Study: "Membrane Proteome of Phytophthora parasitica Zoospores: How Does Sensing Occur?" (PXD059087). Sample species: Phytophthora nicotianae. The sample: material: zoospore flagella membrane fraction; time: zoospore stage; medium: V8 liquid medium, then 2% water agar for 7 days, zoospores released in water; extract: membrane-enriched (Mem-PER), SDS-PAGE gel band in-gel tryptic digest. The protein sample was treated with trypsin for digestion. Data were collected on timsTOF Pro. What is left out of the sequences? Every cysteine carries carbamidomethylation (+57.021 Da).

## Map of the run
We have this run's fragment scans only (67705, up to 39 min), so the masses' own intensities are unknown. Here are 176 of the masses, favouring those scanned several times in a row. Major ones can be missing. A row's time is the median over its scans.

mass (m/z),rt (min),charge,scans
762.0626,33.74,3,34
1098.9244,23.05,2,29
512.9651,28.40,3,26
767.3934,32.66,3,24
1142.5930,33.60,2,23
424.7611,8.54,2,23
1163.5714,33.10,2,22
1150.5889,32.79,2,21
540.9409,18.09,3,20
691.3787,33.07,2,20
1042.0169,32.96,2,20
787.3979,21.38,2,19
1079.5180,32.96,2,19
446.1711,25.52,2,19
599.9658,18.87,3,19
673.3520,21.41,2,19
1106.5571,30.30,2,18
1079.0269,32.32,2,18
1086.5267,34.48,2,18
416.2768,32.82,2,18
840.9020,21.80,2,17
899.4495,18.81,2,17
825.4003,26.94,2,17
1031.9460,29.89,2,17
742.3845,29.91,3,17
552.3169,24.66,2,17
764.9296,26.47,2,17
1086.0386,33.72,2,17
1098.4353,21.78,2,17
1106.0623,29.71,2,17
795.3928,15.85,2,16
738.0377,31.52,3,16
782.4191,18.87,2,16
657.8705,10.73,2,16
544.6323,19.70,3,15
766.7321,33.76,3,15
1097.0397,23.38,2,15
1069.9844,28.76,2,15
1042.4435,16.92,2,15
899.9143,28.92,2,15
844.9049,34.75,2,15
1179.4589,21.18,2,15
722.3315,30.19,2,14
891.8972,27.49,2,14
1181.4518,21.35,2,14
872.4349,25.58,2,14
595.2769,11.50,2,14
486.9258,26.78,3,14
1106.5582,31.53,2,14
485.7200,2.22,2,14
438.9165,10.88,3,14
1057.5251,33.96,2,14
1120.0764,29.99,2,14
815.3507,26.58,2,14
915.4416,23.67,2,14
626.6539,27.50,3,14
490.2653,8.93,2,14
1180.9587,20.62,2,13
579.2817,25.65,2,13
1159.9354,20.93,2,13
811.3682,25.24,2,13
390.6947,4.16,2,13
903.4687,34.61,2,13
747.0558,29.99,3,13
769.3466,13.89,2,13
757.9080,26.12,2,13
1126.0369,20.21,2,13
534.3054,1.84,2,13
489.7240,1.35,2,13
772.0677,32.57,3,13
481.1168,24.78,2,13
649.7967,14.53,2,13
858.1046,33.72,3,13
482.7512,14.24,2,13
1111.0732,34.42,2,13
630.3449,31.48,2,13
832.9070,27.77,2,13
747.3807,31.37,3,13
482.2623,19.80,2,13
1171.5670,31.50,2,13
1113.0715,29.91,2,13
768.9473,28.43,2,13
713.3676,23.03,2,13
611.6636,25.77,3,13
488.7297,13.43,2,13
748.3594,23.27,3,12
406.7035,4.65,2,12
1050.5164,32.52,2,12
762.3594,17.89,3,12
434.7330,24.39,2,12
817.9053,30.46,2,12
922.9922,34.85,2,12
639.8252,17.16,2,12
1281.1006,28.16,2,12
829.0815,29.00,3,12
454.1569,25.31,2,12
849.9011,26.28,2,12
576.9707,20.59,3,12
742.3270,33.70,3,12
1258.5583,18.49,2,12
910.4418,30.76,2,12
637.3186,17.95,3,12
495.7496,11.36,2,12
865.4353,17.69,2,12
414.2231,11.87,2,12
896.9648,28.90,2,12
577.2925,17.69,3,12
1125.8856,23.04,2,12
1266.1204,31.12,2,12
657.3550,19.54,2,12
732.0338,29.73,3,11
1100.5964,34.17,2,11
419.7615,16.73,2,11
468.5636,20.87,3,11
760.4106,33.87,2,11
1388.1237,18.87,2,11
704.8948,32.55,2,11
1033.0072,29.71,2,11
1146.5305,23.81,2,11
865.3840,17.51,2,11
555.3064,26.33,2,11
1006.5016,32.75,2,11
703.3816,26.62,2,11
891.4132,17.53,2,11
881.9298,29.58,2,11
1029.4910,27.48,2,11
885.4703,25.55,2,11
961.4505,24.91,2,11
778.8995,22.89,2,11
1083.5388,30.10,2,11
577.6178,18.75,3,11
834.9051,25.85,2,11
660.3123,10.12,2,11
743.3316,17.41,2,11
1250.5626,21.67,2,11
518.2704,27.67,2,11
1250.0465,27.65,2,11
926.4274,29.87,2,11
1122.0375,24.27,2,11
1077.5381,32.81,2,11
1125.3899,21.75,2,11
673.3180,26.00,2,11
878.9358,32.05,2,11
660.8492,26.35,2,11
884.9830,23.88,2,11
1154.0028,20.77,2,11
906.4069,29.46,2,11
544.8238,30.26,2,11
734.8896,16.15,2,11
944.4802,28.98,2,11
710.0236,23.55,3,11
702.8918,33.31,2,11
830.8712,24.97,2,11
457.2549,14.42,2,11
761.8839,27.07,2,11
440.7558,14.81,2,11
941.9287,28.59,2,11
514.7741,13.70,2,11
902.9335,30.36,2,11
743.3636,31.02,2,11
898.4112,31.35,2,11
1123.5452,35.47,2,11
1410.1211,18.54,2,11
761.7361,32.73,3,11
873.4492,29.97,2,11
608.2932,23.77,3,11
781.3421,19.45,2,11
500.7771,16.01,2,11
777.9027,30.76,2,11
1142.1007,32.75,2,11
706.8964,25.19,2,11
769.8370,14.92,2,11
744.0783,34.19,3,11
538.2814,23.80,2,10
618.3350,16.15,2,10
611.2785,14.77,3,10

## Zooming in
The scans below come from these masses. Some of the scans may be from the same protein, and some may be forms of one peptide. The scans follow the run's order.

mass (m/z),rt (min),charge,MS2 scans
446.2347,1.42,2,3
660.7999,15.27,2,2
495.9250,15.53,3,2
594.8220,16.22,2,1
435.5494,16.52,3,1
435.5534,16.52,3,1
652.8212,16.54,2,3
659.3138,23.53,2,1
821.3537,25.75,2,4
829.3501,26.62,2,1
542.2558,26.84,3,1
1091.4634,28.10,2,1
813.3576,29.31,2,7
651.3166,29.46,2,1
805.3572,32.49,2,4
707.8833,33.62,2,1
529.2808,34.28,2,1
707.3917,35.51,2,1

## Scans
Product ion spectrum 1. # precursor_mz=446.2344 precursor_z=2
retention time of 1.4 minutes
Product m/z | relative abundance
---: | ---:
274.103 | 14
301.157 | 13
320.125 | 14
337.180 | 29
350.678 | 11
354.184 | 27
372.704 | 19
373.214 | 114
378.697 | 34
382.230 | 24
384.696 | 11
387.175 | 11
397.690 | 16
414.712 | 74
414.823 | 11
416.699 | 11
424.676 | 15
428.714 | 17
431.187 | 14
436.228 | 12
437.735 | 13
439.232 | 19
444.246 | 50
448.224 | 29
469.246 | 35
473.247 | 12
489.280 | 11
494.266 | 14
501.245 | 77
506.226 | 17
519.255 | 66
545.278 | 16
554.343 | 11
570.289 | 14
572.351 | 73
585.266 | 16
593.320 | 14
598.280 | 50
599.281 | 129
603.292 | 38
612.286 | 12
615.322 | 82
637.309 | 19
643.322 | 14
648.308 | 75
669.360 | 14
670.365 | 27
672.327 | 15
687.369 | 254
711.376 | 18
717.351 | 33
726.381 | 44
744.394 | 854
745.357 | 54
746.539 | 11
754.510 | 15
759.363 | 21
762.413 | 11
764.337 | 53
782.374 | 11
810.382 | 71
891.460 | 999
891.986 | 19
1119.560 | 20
Fragment ions: 373.21 (y3), 444.25 (y4), 572.35 (y5), 687.37 (y6), 744.39 (y7), 372.70 (y7^2+), 320.13 (b3), 448.22 (b4), 519.26 (b5), 745.36 (b7), 554.34 (y5-H2O), 669.36 (y6-H2O), 726.38 (y7-H2O), 431.19 (b4-NH3), 501.25 (b5-H2O), 599.28 (b6-NH3), 891.46 (precursor)
Best match: FGDKAPEK - very high, 99%
From: Glucose-6-phosphate 1-epimerase (AM588_10007582, A0A0W8DDR4)

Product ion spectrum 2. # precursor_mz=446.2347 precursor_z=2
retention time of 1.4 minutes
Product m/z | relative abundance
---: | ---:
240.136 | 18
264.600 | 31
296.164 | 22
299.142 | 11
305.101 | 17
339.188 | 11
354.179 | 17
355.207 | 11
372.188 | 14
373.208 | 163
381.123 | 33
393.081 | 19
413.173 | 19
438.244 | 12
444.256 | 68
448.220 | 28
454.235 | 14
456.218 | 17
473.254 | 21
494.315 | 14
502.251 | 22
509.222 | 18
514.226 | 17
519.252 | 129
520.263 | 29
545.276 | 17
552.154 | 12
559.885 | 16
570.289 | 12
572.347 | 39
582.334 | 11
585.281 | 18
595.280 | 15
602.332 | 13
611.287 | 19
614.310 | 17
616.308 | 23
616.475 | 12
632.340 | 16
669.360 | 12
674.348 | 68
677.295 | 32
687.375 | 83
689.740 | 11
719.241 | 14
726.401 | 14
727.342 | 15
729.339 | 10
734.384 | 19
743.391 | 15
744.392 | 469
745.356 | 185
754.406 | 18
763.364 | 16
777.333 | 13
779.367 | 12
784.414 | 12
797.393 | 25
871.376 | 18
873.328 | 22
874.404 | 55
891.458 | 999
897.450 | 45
The same precursor as scan 1 and at about the same time. Recurring here: that scan's b4, b5, b7, y3, y5, y6 and y7.
Fragment ions: 373.21 (y3), 572.35 (y5), 687.38 (y6), 744.39 (y7), 448.22 (b4), 519.25 (b5), 616.31 (b6), 745.36 (b7), 669.36 (y6-H2O), 727.34 (b7-H2O), 891.46 (precursor), 372.19 (int. GDKA)
Best match: FGDKAPEK - very high, 99%
From: Glucose-6-phosphate 1-epimerase (AM588_10007582, A0A0W8DDR4)

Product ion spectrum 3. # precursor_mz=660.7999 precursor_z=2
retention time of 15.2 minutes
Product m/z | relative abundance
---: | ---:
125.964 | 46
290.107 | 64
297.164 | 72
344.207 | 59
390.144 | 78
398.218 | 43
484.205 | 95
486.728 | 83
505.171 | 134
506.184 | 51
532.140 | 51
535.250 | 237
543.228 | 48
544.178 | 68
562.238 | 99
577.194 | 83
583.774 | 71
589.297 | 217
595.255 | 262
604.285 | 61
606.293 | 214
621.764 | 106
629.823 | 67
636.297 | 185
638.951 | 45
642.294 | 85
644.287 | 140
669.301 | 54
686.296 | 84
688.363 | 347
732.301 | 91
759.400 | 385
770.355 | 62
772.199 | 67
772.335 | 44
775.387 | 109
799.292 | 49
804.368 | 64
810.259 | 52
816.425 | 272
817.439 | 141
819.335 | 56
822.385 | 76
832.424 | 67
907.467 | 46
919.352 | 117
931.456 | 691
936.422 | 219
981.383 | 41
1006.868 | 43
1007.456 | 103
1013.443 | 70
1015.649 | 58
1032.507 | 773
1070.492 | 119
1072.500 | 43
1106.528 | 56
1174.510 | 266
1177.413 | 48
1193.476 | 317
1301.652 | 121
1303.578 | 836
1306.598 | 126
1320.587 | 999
Fragment ions: 589.30 (y5), 688.36 (y6), 759.40 (y7), 816.43 (y8), 931.46 (y9), 1032.51 (y10), 390.14 (b4), 505.17 (b5), 732.30 (b8), 1174.51 (y11-H2O), 544.18 (b6-H2O), 1013.44 (b11-H2O), 1320.59 (precursor)
Best match: AGCTDGAVDALDR - very high, 99%
From: Glucose-6-phosphate 1-epimerase (AM588_10007582, A0A0W8DDR4)

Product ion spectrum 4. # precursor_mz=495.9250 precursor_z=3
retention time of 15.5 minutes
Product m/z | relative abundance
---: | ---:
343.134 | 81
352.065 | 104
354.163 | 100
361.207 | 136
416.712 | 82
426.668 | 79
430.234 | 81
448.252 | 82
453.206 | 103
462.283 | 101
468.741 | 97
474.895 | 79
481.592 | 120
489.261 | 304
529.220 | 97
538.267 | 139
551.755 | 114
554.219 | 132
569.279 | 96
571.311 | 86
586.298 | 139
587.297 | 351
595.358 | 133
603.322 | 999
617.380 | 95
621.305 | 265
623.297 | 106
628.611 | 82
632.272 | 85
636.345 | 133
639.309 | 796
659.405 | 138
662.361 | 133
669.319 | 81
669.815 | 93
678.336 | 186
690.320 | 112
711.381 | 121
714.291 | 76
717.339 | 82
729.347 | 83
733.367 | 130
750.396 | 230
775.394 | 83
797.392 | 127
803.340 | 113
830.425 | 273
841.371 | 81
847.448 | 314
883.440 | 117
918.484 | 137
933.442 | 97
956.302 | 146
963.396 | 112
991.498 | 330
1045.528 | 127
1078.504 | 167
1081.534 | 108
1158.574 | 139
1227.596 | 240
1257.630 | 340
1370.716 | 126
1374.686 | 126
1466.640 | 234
Fragment ions: 603.32 (y5), 750.40 (y6), 847.45 (y7), 1257.63 (y11), 538.27 (b5), 639.31 (b6), 883.44 (b8), 586.30 (y5-NH3), 733.37 (y6-NH3), 830.43 (y7-NH3), 678.34 (y12-NH3^2+), 621.31 (b6-H2O)
Best match: LDTHATPFNSQVR - high, 85%; alternatively anything else - very low, 15%
From: Glucose-6-phosphate 1-epimerase (AM588_10007582, A0A0W8DDR4)

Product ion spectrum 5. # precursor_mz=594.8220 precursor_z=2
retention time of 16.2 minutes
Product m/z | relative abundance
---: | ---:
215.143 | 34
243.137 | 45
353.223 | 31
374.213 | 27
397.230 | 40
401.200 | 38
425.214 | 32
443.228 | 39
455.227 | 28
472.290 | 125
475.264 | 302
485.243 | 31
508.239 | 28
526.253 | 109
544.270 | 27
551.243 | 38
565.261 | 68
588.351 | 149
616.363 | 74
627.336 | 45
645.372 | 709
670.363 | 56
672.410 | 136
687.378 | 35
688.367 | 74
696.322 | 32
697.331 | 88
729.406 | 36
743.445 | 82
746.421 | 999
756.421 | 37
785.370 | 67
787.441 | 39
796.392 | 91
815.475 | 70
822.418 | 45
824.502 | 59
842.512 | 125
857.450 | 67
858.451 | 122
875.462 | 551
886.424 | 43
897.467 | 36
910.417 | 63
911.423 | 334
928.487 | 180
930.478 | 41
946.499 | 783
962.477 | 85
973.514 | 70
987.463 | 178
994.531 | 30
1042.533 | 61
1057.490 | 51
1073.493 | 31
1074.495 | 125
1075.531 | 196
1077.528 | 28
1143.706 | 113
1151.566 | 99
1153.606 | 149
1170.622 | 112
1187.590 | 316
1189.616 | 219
Fragment ions: 475.26 (y4), 588.35 (y5), 645.37 (y6), 746.42 (y7), 875.46 (y8), 946.50 (y9), 243.14 (b2), 544.27 (b5), 729.41 (y7-NH3), 857.45 (y8-H2O), 858.45 (y8-NH3), 928.49 (y9-H2O), 425.21 (b4-H2O), 526.25 (b5-H2O), 215.14 (a2)
Best match: ELAETGINSVR - very high, 99%
From: a variant or close relative of Glucose-6-phosphate 1-epimerase (AM588_10007582, A0A0W8DDR4)

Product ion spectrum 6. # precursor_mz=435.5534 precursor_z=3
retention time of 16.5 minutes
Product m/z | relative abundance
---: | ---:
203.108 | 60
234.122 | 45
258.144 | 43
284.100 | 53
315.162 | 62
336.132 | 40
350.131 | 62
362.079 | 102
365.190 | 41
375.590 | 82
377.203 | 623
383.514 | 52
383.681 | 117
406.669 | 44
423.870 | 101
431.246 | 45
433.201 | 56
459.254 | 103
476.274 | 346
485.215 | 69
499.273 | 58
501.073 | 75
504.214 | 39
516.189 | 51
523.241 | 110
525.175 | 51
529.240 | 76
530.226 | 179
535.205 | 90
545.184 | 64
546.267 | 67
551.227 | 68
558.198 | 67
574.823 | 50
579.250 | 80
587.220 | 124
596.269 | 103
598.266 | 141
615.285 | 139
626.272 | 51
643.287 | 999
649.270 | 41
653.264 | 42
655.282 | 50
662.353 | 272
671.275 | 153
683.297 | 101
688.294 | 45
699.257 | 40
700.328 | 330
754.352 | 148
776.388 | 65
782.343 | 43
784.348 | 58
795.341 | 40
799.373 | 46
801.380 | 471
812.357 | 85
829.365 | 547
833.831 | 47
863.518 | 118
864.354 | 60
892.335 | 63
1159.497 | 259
Fragment ions: 377.20 (y3), 476.27 (y4), 662.35 (y5), 776.39 (y6), 596.27 (y9^2+), 529.24 (b4), 643.29 (b5), 829.37 (b6), 258.14 (y2-H2O), 459.25 (y4-NH3), 406.67 (b6-NH3^2+), 615.29 (a5)
Best match: IHYDNWVTEK - high, 90%
From: Glucose-6-phosphate 1-epimerase (AM588_10007582, A0A0W8DDR4)

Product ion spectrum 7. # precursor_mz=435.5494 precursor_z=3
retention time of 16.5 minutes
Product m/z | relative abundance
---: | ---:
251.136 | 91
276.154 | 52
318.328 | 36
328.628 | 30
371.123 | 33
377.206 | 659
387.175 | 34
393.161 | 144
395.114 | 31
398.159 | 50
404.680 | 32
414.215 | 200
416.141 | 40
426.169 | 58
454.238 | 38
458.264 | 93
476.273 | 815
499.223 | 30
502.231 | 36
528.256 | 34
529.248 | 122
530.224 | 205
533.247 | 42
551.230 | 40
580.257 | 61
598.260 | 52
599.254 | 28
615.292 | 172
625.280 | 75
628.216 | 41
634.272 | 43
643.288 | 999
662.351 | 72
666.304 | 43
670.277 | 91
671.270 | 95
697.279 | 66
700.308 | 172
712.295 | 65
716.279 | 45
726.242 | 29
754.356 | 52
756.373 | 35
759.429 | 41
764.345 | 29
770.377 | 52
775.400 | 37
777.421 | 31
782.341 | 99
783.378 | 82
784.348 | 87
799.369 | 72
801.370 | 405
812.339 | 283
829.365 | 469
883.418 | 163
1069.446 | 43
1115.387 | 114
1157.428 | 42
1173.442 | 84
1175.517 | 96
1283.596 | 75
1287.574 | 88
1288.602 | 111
Same precursor as scan 6 and at about the same time. Recurring here: scan 6's b4, b5, b6, y3, y4 and y5.
Fragment ions: 276.15 (y2), 377.21 (y3), 476.27 (y4), 662.35 (y5), 414.22 (b3), 529.25 (b4), 643.29 (b5), 829.37 (b6), 458.26 (y4-H2O), 625.28 (b5-H2O), 812.34 (b6-NH3), 615.29 (a5), 801.37 (a6)
Best match: IHYDNWVTEK - very high, 98%
From: Glucose-6-phosphate 1-epimerase (AM588_10007582, A0A0W8DDR4)

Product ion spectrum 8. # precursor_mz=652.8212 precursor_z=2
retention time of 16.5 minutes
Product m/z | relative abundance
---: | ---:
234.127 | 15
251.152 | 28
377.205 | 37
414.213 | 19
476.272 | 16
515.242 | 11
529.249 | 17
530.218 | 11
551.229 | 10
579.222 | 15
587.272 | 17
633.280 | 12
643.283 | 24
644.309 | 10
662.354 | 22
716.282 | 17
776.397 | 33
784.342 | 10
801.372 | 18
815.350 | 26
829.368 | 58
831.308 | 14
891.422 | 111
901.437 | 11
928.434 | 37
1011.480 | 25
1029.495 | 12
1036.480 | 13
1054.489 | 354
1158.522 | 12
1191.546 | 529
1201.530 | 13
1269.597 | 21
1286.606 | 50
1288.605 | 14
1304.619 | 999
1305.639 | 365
The same neutral mass as scan 7, in a different charge state and at about the same time. The peaks in common include that scan's b3, b4, b5, b6, y3, y4 and y5.
Fragment ions: 377.21 (y3), 476.27 (y4), 662.35 (y5), 776.40 (y6), 891.42 (y7), 1054.49 (y8), 1191.55 (y9), 251.15 (b2), 414.21 (b3), 529.25 (b4), 643.28 (b5), 829.37 (b6), 928.43 (b7), 1029.50 (b8), 515.24 (b8^2+), 1158.52 (b9), 1036.48 (y8-H2O), 587.27 (y9-H2O^2+), 1011.48 (b8-H2O), 801.37 (a6), 644.31 (precursor-NH3^2+), 579.22 (int. YDNW)
Best match: IHYDNWVTEK - very high, 99%
From: Glucose-6-phosphate 1-epimerase (AM588_10007582, A0A0W8DDR4)

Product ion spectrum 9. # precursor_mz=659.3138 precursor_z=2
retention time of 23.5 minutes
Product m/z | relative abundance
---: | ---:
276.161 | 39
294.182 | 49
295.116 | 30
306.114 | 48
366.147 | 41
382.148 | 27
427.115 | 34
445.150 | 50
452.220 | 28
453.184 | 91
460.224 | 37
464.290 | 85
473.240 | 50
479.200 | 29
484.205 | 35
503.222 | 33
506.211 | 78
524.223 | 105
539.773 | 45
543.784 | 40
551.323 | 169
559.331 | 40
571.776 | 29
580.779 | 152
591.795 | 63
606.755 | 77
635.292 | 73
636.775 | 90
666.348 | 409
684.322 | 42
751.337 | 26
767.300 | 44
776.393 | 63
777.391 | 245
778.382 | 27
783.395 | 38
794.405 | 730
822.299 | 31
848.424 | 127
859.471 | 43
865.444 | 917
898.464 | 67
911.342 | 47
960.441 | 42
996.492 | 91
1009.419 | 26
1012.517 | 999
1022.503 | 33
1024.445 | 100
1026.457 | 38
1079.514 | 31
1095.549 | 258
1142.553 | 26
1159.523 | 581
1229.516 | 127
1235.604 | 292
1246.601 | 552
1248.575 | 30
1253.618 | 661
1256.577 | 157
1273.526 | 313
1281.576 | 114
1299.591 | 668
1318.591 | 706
Fragment ions: 294.18 (y2), 464.29 (y4), 551.32 (y5), 666.35 (y6), 794.41 (y7), 865.44 (y8), 1012.52 (y9), 1246.60 (y11), 306.11 (b3), 453.18 (b4), 524.22 (b5), 767.30 (b7), 911.34 (b9), 1024.45 (b10), 776.39 (y7-H2O), 777.39 (y7-NH3), 848.42 (y8-NH3), 1095.55 (y10-CH4SO), 460.22 (b5-CH4SO), 506.21 (b5-H2O), 960.44 (b10-CH4SO), 366.15 (int. M[+15.9949]FA), 382.15 (int. SM[+15.9949]F)
Best match: ASM[+15.9949]FAQDSGIFK - very high, 99%
From: Glucose-6-phosphate 1-epimerase (AM588_10007582, A0A0W8DDR4)

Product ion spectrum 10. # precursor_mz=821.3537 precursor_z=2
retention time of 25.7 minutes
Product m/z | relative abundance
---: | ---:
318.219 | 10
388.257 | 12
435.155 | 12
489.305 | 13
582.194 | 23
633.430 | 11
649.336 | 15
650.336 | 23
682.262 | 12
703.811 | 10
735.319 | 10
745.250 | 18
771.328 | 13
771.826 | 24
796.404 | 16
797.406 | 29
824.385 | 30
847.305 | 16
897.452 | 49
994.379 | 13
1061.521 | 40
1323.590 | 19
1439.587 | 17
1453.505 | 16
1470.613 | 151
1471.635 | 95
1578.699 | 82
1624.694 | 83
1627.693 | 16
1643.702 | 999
Fragment ions: 388.26 (y4), 489.31 (y5), 649.34 (y6), 796.40 (y7), 897.45 (y8), 735.32 (y12^2+), 435.16 (b4), 582.19 (b5), 745.25 (b6)
Best match: TAM[+15.9949]DM[+15.9949]YTFCTALGK - high, 90%
From: Glucose-6-phosphate 1-epimerase (AM588_10007582, A0A0W8DDR4)

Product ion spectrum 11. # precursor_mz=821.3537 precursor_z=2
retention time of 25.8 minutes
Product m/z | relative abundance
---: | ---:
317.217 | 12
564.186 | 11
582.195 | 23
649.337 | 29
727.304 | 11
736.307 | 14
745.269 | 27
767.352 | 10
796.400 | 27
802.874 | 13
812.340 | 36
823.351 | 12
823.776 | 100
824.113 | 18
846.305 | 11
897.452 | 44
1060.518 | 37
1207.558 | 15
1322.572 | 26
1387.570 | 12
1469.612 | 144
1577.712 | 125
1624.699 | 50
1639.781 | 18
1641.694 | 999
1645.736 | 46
Same precursor as scan 10 and at about the same time. The peaks in common include that scan's b5, y6, y7 and y8.
Fragment ions: 317.22 (y3), 649.34 (y6), 796.40 (y7), 897.45 (y8), 1060.52 (y9), 1207.56 (y10), 1322.57 (y11), 1469.61 (y12), 582.20 (b5), 846.31 (b7), 564.19 (b5-H2O), 812.34 (precursor-H2O^2+), 1641.69 (precursor)
Best match: TAM[+15.9949]DM[+15.9949]YTFCTALGK - very high, 99%
From: Glucose-6-phosphate 1-epimerase (AM588_10007582, A0A0W8DDR4)

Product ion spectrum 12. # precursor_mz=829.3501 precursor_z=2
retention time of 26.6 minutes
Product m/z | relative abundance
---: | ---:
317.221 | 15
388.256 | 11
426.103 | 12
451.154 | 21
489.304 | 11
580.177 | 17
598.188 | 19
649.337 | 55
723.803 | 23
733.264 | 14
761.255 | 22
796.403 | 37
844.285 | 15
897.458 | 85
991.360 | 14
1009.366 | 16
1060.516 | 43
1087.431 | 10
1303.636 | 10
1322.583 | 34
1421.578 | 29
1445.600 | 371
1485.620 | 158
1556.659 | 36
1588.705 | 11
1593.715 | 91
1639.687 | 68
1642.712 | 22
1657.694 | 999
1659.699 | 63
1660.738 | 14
Relative to scan 10, this peptide measures about 15.99 Da heavier. Shared peaks include scan 10's y4, y5, y6, y7 and y8. Moved by the same mass: scan 10's b4 to 451.15, b5 to 598.19, b6 to 761.26.
Fragment ions: 317.22 (y3), 388.26 (y4), 489.30 (y5), 649.34 (y6), 796.40 (y7), 897.46 (y8), 1060.52 (y9), 1322.58 (y11), 1485.62 (y12), 1556.66 (y13), 451.15 (b4), 598.19 (b5), 761.26 (b6), 1009.37 (b8), 580.18 (b5-H2O), 844.29 (b7-H2O), 991.36 (b8-H2O), 1657.69 (precursor), 426.10 (int. M[+31.9898]DM[+15.9949])
Best match: TAM[+31.9898]DM[+15.9949]YTFCTALGK - high, 90%
From: Glucose-6-phosphate 1-epimerase (AM588_10007582, A0A0W8DDR4)

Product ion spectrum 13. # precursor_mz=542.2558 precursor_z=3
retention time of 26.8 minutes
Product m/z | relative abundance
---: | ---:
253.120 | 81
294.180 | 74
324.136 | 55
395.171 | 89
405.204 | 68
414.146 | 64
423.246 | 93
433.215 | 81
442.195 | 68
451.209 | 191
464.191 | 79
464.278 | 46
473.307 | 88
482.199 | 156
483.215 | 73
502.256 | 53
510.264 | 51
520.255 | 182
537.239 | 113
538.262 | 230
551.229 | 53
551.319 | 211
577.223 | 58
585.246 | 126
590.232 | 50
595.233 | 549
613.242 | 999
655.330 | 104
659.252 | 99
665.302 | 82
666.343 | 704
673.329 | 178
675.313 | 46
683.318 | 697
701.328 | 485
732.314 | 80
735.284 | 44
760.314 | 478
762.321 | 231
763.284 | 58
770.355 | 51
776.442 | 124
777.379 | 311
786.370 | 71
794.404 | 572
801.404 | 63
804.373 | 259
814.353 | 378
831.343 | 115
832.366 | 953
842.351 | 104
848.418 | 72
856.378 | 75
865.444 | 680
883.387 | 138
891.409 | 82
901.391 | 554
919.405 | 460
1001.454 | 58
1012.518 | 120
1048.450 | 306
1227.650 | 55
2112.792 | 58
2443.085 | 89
Relative to scan 9, the neutral mass is about 307.13 Da heavier. Recurring here: that scan's y2, y4, y5, y6, y7, y8 and y9. Moved by the same mass: that scan's b3 to 613.24 (b6 here), b4 to 760.31 (b7 here), b5 to 831.34 (b8 here).
Fragment ions: 294.18 (y2), 464.28 (y4), 551.32 (y5), 666.34 (y6), 794.40 (y7), 865.44 (y8), 1012.52 (y9), 324.14 (b3), 395.17 (b4), 482.20 (b5), 613.24 (b6), 760.31 (b7), 831.34 (b8), 777.38 (y7-NH3), 848.42 (y8-NH3), 464.19 (b5-H2O), 595.23 (b6-H2O), 585.25 (a6), 732.31 (a7)
Best match: HGEASMFAQDSGIFK - very high, 99%
From: Glucose-6-phosphate 1-epimerase (AM588_10007582, A0A0W8DDR4)

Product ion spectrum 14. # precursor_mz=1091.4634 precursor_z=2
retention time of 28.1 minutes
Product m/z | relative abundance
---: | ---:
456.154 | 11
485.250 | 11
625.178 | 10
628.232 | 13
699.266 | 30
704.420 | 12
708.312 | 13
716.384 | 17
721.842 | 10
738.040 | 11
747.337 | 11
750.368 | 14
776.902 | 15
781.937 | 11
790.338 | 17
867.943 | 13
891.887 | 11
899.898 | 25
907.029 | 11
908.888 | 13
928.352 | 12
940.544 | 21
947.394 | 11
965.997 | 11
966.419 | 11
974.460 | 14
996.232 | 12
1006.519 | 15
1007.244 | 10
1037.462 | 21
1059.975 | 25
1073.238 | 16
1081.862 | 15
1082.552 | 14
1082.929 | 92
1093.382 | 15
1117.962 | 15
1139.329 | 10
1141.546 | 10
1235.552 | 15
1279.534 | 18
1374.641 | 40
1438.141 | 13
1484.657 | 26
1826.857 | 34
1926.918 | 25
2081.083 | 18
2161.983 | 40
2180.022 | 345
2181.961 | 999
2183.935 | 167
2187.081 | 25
Fragment ions: 790.34 (y7), 974.46 (y9), 1235.55 (y11), 699.27 (b6), 947.39 (b8), 1082.93 (precursor-NH3^2+)
Best match: TAM[+15.9949]DTYTFCTALGDEEANR - low, 60%; alternatively anything else - low, 40%
From: a variant or close relative of Glucose-6-phosphate 1-epimerase (AM588_10007582, A0A0W8DDR4), if the peptide is right

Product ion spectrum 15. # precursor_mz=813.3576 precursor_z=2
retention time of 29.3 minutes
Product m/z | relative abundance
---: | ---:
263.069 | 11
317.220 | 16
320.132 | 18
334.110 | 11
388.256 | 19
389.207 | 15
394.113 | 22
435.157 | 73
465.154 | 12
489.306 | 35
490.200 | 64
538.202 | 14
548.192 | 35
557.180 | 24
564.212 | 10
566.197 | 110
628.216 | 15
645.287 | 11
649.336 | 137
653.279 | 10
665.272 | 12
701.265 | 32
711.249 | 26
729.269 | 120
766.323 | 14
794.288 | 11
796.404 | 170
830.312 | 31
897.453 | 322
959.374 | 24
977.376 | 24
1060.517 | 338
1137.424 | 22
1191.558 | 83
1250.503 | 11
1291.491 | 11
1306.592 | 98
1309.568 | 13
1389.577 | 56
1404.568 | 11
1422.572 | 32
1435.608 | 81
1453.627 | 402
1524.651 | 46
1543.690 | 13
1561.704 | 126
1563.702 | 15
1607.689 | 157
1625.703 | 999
Compared with scan 10, the neutral mass is about 15.99 Da lighter. The peaks in common include that scan's b4, y4, y5, y6, y7 and y8. Moved by the same mass: scan 10's b5 to 566.20, b6 to 729.27.
Fragment ions: 317.22 (y3), 388.26 (y4), 489.31 (y5), 649.34 (y6), 796.40 (y7), 897.45 (y8), 1060.52 (y9), 1191.56 (y10), 1306.59 (y11), 1453.63 (y12), 1524.65 (y13), 320.13 (b3), 435.16 (b4), 566.20 (b5), 729.27 (b6), 830.31 (b7), 977.38 (b8), 1137.42 (b9), 1422.57 (b12), 645.29 (y11-NH3^2+), 1435.61 (y12-H2O), 548.19 (b5-H2O), 711.25 (b6-H2O), 959.37 (b8-H2O), 1291.49 (b11-H2O), 1404.57 (b12-H2O), 538.20 (a5), 701.27 (a6), 1625.70 (precursor), 263.07 (int. M[+15.9949]D), 334.11 (int. AM[+15.9949]D), 394.11 (int. M[+15.9949]DM)
Best match: TAM[+15.9949]DMYTFCTALGK - very high, 99%
From: Glucose-6-phosphate 1-epimerase (AM588_10007582, A0A0W8DDR4)

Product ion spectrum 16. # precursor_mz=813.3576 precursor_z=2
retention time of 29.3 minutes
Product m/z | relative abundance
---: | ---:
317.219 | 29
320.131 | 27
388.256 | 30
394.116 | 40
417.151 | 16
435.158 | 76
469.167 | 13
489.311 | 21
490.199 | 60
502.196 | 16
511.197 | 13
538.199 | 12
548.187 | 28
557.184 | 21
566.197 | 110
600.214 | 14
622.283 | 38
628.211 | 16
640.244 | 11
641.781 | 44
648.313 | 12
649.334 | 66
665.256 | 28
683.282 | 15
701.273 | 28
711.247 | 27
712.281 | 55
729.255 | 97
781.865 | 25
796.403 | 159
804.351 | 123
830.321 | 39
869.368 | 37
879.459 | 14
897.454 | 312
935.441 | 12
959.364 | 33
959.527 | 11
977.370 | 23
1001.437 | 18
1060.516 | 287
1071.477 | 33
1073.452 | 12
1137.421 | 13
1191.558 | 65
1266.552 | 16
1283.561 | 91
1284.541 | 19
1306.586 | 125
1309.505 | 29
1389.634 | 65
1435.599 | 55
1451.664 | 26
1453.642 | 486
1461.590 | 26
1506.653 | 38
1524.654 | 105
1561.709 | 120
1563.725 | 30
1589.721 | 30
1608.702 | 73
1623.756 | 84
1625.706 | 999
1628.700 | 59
Same precursor as scan 15 and at about the same time. The peaks in common include scan 15's y6, y7, y8, y9, y10, y11, y12 and y13.
Fragment ions: 317.22 (y3), 388.26 (y4), 489.31 (y5), 649.33 (y6), 796.40 (y7), 897.45 (y8), 1060.52 (y9), 1191.56 (y10), 1306.59 (y11), 1453.64 (y12), 1524.65 (y13), 320.13 (b3), 435.16 (b4), 566.20 (b5), 729.26 (b6), 830.32 (b7), 977.37 (b8), 1137.42 (b9), 1309.51 (b11), 1435.60 (y12-H2O), 1506.65 (y13-H2O), 417.15 (b4-H2O), 502.20 (b5-CH4SO), 548.19 (b5-H2O), 711.25 (b6-H2O), 959.36 (b8-H2O), 1461.59 (b13-H2O), 538.20 (a5), 804.35 (precursor-H2O^2+), 1625.71 (precursor)
Best match: TAM[+15.9949]DMYTFCTALGK - very high, 99%
From: Glucose-6-phosphate 1-epimerase (AM588_10007582, A0A0W8DDR4)

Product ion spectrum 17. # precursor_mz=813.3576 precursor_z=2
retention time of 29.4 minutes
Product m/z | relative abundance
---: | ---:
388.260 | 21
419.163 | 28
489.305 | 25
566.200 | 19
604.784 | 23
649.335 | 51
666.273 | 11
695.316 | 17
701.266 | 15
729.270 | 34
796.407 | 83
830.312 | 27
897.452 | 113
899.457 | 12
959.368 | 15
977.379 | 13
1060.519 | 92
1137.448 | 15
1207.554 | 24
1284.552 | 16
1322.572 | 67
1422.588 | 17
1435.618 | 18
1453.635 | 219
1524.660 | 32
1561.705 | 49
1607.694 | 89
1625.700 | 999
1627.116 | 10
The same precursor as scan 15 and at about the same time. A modification may sit on another residue here, which would move the fragments between the two sites. Shared peaks include scan 15's y4, y5, y6, y7, y8, y9, y12 and y13.
Fragment ions: 388.26 (y4), 489.31 (y5), 649.34 (y6), 796.41 (y7), 897.45 (y8), 1060.52 (y9), 1207.55 (y10), 1322.57 (y11), 1453.64 (y12), 1524.66 (y13), 419.16 (b4), 566.20 (b5), 729.27 (b6), 830.31 (b7), 977.38 (b8), 1422.59 (b12), 1435.62 (y12-H2O), 959.37 (b8-H2O), 701.27 (a6), 1625.70 (precursor)
Best match: TAMDM[+15.9949]YTFCTALGK - very high, 99%
From: Glucose-6-phosphate 1-epimerase (AM588_10007582, A0A0W8DDR4)

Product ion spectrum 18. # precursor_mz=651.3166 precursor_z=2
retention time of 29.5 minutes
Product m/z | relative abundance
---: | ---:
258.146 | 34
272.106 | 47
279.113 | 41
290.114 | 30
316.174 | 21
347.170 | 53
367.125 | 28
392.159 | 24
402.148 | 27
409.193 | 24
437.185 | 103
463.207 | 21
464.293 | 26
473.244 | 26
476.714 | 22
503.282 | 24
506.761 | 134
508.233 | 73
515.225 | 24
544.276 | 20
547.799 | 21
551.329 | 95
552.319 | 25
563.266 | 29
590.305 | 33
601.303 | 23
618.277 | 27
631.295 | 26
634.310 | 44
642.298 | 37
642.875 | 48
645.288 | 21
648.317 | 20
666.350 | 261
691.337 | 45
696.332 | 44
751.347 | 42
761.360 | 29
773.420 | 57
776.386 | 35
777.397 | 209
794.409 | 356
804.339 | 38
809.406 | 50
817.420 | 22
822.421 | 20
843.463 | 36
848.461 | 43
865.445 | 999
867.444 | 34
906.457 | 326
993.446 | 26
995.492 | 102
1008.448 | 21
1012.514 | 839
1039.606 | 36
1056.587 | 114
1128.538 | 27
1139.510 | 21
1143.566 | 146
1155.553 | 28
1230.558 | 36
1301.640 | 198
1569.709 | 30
Against scan 9, the neutral mass is about 15.99 Da lighter. The peaks in common include that scan's y4, y5, y6, y7, y8 and y9. Moved by the same mass: scan 9's b3 to 290.11, b4 to 437.19, b10 to 1008.45.
Fragment ions: 464.29 (y4), 551.33 (y5), 666.35 (y6), 794.41 (y7), 865.45 (y8), 1012.51 (y9), 506.76 (y9^2+), 1143.57 (y10), 290.11 (b3), 437.19 (b4), 1008.45 (b10), 776.39 (y7-H2O), 995.49 (y9-NH3), 563.27 (y10-H2O^2+), 272.11 (b3-H2O), 618.28 (b6-H2O), 409.19 (a4), 642.30 (precursor-H2O^2+), 258.15 (int. SGI), 347.17 (int. FAQ)
Best match: ASMFAQDSGIFK - very high, 99%
From: Glucose-6-phosphate 1-epimerase (AM588_10007582, A0A0W8DDR4)

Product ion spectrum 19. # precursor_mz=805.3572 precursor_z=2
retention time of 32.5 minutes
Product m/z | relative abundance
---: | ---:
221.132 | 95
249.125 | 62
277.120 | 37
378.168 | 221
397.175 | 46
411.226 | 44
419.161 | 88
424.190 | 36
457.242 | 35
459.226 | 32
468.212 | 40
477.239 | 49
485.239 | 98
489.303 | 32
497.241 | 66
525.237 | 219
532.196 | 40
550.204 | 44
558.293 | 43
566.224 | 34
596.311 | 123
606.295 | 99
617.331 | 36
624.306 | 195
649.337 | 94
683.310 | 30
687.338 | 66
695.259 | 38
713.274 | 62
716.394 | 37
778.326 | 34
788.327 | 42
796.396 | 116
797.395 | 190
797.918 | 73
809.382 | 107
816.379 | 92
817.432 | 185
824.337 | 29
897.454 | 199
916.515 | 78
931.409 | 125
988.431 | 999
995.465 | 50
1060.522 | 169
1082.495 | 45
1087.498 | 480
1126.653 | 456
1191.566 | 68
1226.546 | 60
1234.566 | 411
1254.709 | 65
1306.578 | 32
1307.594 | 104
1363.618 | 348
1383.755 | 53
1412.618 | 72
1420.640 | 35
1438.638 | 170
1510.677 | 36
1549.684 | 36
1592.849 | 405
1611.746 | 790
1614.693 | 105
Compared with scan 15, the neutral mass is about 16.00 Da lighter. The peaks in common include scan 15's y5, y6, y7, y8, y9, y10 and y11. Moved by the same mass: that scan's b4 to 419.16, b5 to 550.20, b6 to 713.27.
Fragment ions: 489.30 (y5), 649.34 (y6), 796.40 (y7), 897.45 (y8), 1060.52 (y9), 1191.57 (y10), 1306.58 (y11), 419.16 (b4), 550.20 (b5), 713.27 (b6), 532.20 (b5-H2O), 695.26 (b6-H2O)
Best match: TAMDMYTFCTALGK - high, 90%
From: Glucose-6-phosphate 1-epimerase (AM588_10007582, A0A0W8DDR4)
Looks chimeric with: QVEGAPLVTVEDVVR [z=2] - 485.24 (b5), 617.33 (y5), 716.39 (y6), 916.52 (y8), 1126.65 (y10), 1254.71 (y12), 1383.76 (y13)

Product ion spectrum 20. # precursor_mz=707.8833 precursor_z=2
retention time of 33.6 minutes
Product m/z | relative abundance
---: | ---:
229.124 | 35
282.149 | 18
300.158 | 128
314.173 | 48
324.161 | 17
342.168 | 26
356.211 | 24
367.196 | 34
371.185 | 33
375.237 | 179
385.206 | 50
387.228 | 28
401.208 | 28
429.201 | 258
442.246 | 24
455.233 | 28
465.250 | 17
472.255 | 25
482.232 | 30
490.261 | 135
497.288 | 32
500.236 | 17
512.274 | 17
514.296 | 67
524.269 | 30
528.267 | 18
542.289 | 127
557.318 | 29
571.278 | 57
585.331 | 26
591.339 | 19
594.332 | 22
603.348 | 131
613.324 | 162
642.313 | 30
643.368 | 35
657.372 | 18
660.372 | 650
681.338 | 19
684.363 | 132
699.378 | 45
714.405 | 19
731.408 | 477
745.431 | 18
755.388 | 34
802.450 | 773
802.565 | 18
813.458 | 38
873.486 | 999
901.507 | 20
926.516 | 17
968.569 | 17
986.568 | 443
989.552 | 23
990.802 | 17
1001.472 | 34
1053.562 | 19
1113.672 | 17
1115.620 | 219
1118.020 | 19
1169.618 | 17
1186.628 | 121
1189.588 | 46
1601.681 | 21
Fragment ions: 375.24 (y3), 490.26 (y4), 603.35 (y5), 660.37 (y6), 731.41 (y7), 802.45 (y8), 873.49 (y9), 986.57 (y10), 1115.62 (y11), 229.12 (b2), 300.16 (b3), 429.20 (b4), 542.29 (b5), 613.32 (b6), 684.36 (b7), 755.39 (b8), 472.26 (y4-H2O), 585.33 (y5-H2O), 968.57 (y10-H2O), 1169.62 (y12-NH3), 282.15 (b3-H2O), 524.27 (b5-H2O), 401.21 (a4), 699.38 (precursor-NH3^2+), 314.17 (int. IAE)
Best match: DIAELAAAGIN[+0.9840]SLR - very high, 99%
From: Glucose-6-phosphate 1-epimerase (AM588_10007582, A0A0W8DDR4)

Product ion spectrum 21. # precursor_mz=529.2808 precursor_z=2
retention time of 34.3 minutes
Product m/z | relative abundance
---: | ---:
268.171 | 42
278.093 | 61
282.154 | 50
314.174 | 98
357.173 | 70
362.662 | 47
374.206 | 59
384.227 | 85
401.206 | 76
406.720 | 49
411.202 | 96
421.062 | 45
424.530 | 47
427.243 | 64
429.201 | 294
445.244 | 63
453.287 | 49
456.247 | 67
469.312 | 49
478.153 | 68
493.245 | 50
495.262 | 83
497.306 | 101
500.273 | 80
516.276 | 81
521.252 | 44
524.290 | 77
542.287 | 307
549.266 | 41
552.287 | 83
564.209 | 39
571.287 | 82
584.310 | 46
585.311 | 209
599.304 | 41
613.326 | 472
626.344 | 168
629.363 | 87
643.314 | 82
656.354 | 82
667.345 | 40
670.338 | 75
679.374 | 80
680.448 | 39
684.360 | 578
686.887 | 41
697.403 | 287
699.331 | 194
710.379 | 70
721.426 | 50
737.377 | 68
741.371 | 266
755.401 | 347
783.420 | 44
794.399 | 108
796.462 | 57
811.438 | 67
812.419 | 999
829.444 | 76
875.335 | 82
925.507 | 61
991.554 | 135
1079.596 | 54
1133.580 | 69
Compared with scan 20, this peptide measures about 357.20 Da lighter. Recurring here: scan 20's b4, b5, b6, b7 and b8. Moved by the same mass: scan 20's y7 to 374.21 (y4 here), y8 to 445.24 (y5 here), y9 to 516.28 (y6 here), y10 to 629.36 (y7 here).
Fragment ions: 374.21 (y4), 445.24 (y5), 516.28 (y6), 629.36 (y7), 829.44 (y9), 429.20 (b4), 542.29 (b5), 613.33 (b6), 684.36 (b7), 755.40 (b8), 812.42 (b9), 925.51 (b10), 811.44 (y9-H2O), 794.40 (b9-H2O), 401.21 (a4), 314.17 (int. IAE)
Best match: DIAELAAAGIN - very high, 99%
From: Glucose-6-phosphate 1-epimerase (AM588_10007582, A0A0W8DDR4)

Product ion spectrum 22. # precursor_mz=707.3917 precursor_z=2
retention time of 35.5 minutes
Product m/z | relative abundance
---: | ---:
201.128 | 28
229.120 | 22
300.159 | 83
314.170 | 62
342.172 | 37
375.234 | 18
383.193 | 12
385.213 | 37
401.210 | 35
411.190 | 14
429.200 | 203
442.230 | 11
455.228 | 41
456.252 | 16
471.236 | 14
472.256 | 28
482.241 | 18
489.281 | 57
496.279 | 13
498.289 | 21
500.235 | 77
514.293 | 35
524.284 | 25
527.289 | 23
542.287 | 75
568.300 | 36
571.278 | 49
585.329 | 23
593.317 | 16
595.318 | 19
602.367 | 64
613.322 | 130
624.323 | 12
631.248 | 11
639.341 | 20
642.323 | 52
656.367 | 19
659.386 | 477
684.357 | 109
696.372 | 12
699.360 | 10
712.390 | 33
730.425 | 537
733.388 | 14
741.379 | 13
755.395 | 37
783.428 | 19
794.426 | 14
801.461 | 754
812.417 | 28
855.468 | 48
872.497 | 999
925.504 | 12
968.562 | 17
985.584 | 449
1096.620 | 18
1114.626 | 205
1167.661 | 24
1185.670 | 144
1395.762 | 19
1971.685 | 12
Against scan 20, this peptide measures about 0.98 Da lighter. Recurring here: scan 20's b2, b3, b4, b5, b6, b7, b8 and y3. Moved by the same mass: scan 20's y4 to 489.28, y5 to 602.37, y6 to 659.39, y7 to 730.43, y8 to 801.46.
Fragment ions: 375.23 (y3), 489.28 (y4), 602.37 (y5), 659.39 (y6), 730.43 (y7), 801.46 (y8), 872.50 (y9), 985.58 (y10), 1114.63 (y11), 1185.67 (y12), 229.12 (b2), 300.16 (b3), 429.20 (b4), 542.29 (b5), 613.32 (b6), 684.36 (b7), 755.40 (b8), 812.42 (b9), 925.50 (b10), 472.26 (y4-NH3), 855.47 (y9-NH3), 968.56 (y10-NH3), 1096.62 (y11-H2O), 1167.66 (y12-H2O), 411.19 (b4-H2O), 595.32 (b6-H2O), 514.29 (a5), 585.33 (a6), 656.37 (a7), 314.17 (int. IAE), 385.21 (int. AELA)
Best match: DIAELAAAGINSLR - very high, 99%
From: Glucose-6-phosphate 1-epimerase (AM588_10007582, A0A0W8DDR4)

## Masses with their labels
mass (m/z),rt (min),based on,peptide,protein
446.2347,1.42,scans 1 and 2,FGDKAPEK,Glucose-6-phosphate 1-epimerase (A0A0W8DDR4)
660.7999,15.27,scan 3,AGCTDGAVDALDR,Glucose-6-phosphate 1-epimerase (A0A0W8DDR4)
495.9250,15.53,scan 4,LDTHATPFNSQVR,Glucose-6-phosphate 1-epimerase (A0A0W8DDR4)
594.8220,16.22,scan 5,ELAETGINSVR,a variant or close relative of Glucose-6-phosphate 1-epimerase (A0A0W8DDR4)
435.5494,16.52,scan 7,IHYDNWVTEK,Glucose-6-phosphate 1-epimerase (A0A0W8DDR4)
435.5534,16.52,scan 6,IHYDNWVTEK,Glucose-6-phosphate 1-epimerase (A0A0W8DDR4)
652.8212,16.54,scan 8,IHYDNWVTEK,Glucose-6-phosphate 1-epimerase (A0A0W8DDR4)
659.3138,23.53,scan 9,ASM[+15.9949]FAQDSGIFK,Glucose-6-phosphate 1-epimerase (A0A0W8DDR4)
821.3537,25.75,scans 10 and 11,TAM[+15.9949]DM[+15.9949]YTFCTALGK,Glucose-6-phosphate 1-epimerase (A0A0W8DDR4)
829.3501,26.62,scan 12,TAM[+31.9898]DM[+15.9949]YTFCTALGK,Glucose-6-phosphate 1-epimerase (A0A0W8DDR4)
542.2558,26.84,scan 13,HGEASMFAQDSGIFK,Glucose-6-phosphate 1-epimerase (A0A0W8DDR4)
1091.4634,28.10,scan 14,TAM[+15.9949]DTYTFCTALGDEEANR (uncertain),"a variant or close relative of Glucose-6-phosphate 1-epimerase (A0A0W8DDR4), if the peptide is right"
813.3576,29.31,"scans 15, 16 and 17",TAM[+15.9949]DMYTFCTALGK,Glucose-6-phosphate 1-epimerase (A0A0W8DDR4)
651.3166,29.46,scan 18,ASMFAQDSGIFK,Glucose-6-phosphate 1-epimerase (A0A0W8DDR4)
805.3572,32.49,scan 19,TAMDMYTFCTALGK,Glucose-6-phosphate 1-epimerase (A0A0W8DDR4)
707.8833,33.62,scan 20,DIAELAAAGIN[+0.9840]SLR,Glucose-6-phosphate 1-epimerase (A0A0W8DDR4)
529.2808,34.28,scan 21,DIAELAAAGIN,Glucose-6-phosphate 1-epimerase (A0A0W8DDR4)
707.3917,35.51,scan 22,DIAELAAAGINSLR,Glucose-6-phosphate 1-epimerase (A0A0W8DDR4)

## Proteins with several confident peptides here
- Scans 1, 2, 3, 4, 5, 6, 7, 8, 9, 10, 11, 12, 13, 15, 16, 17, 18, 19, 20, 21 and 22: 10 peptides of Glucose-6-phosphate 1-epimerase (AM588_10007582, A0A0W8DDR4) or of its close relatives. Scan 14 may belong here too.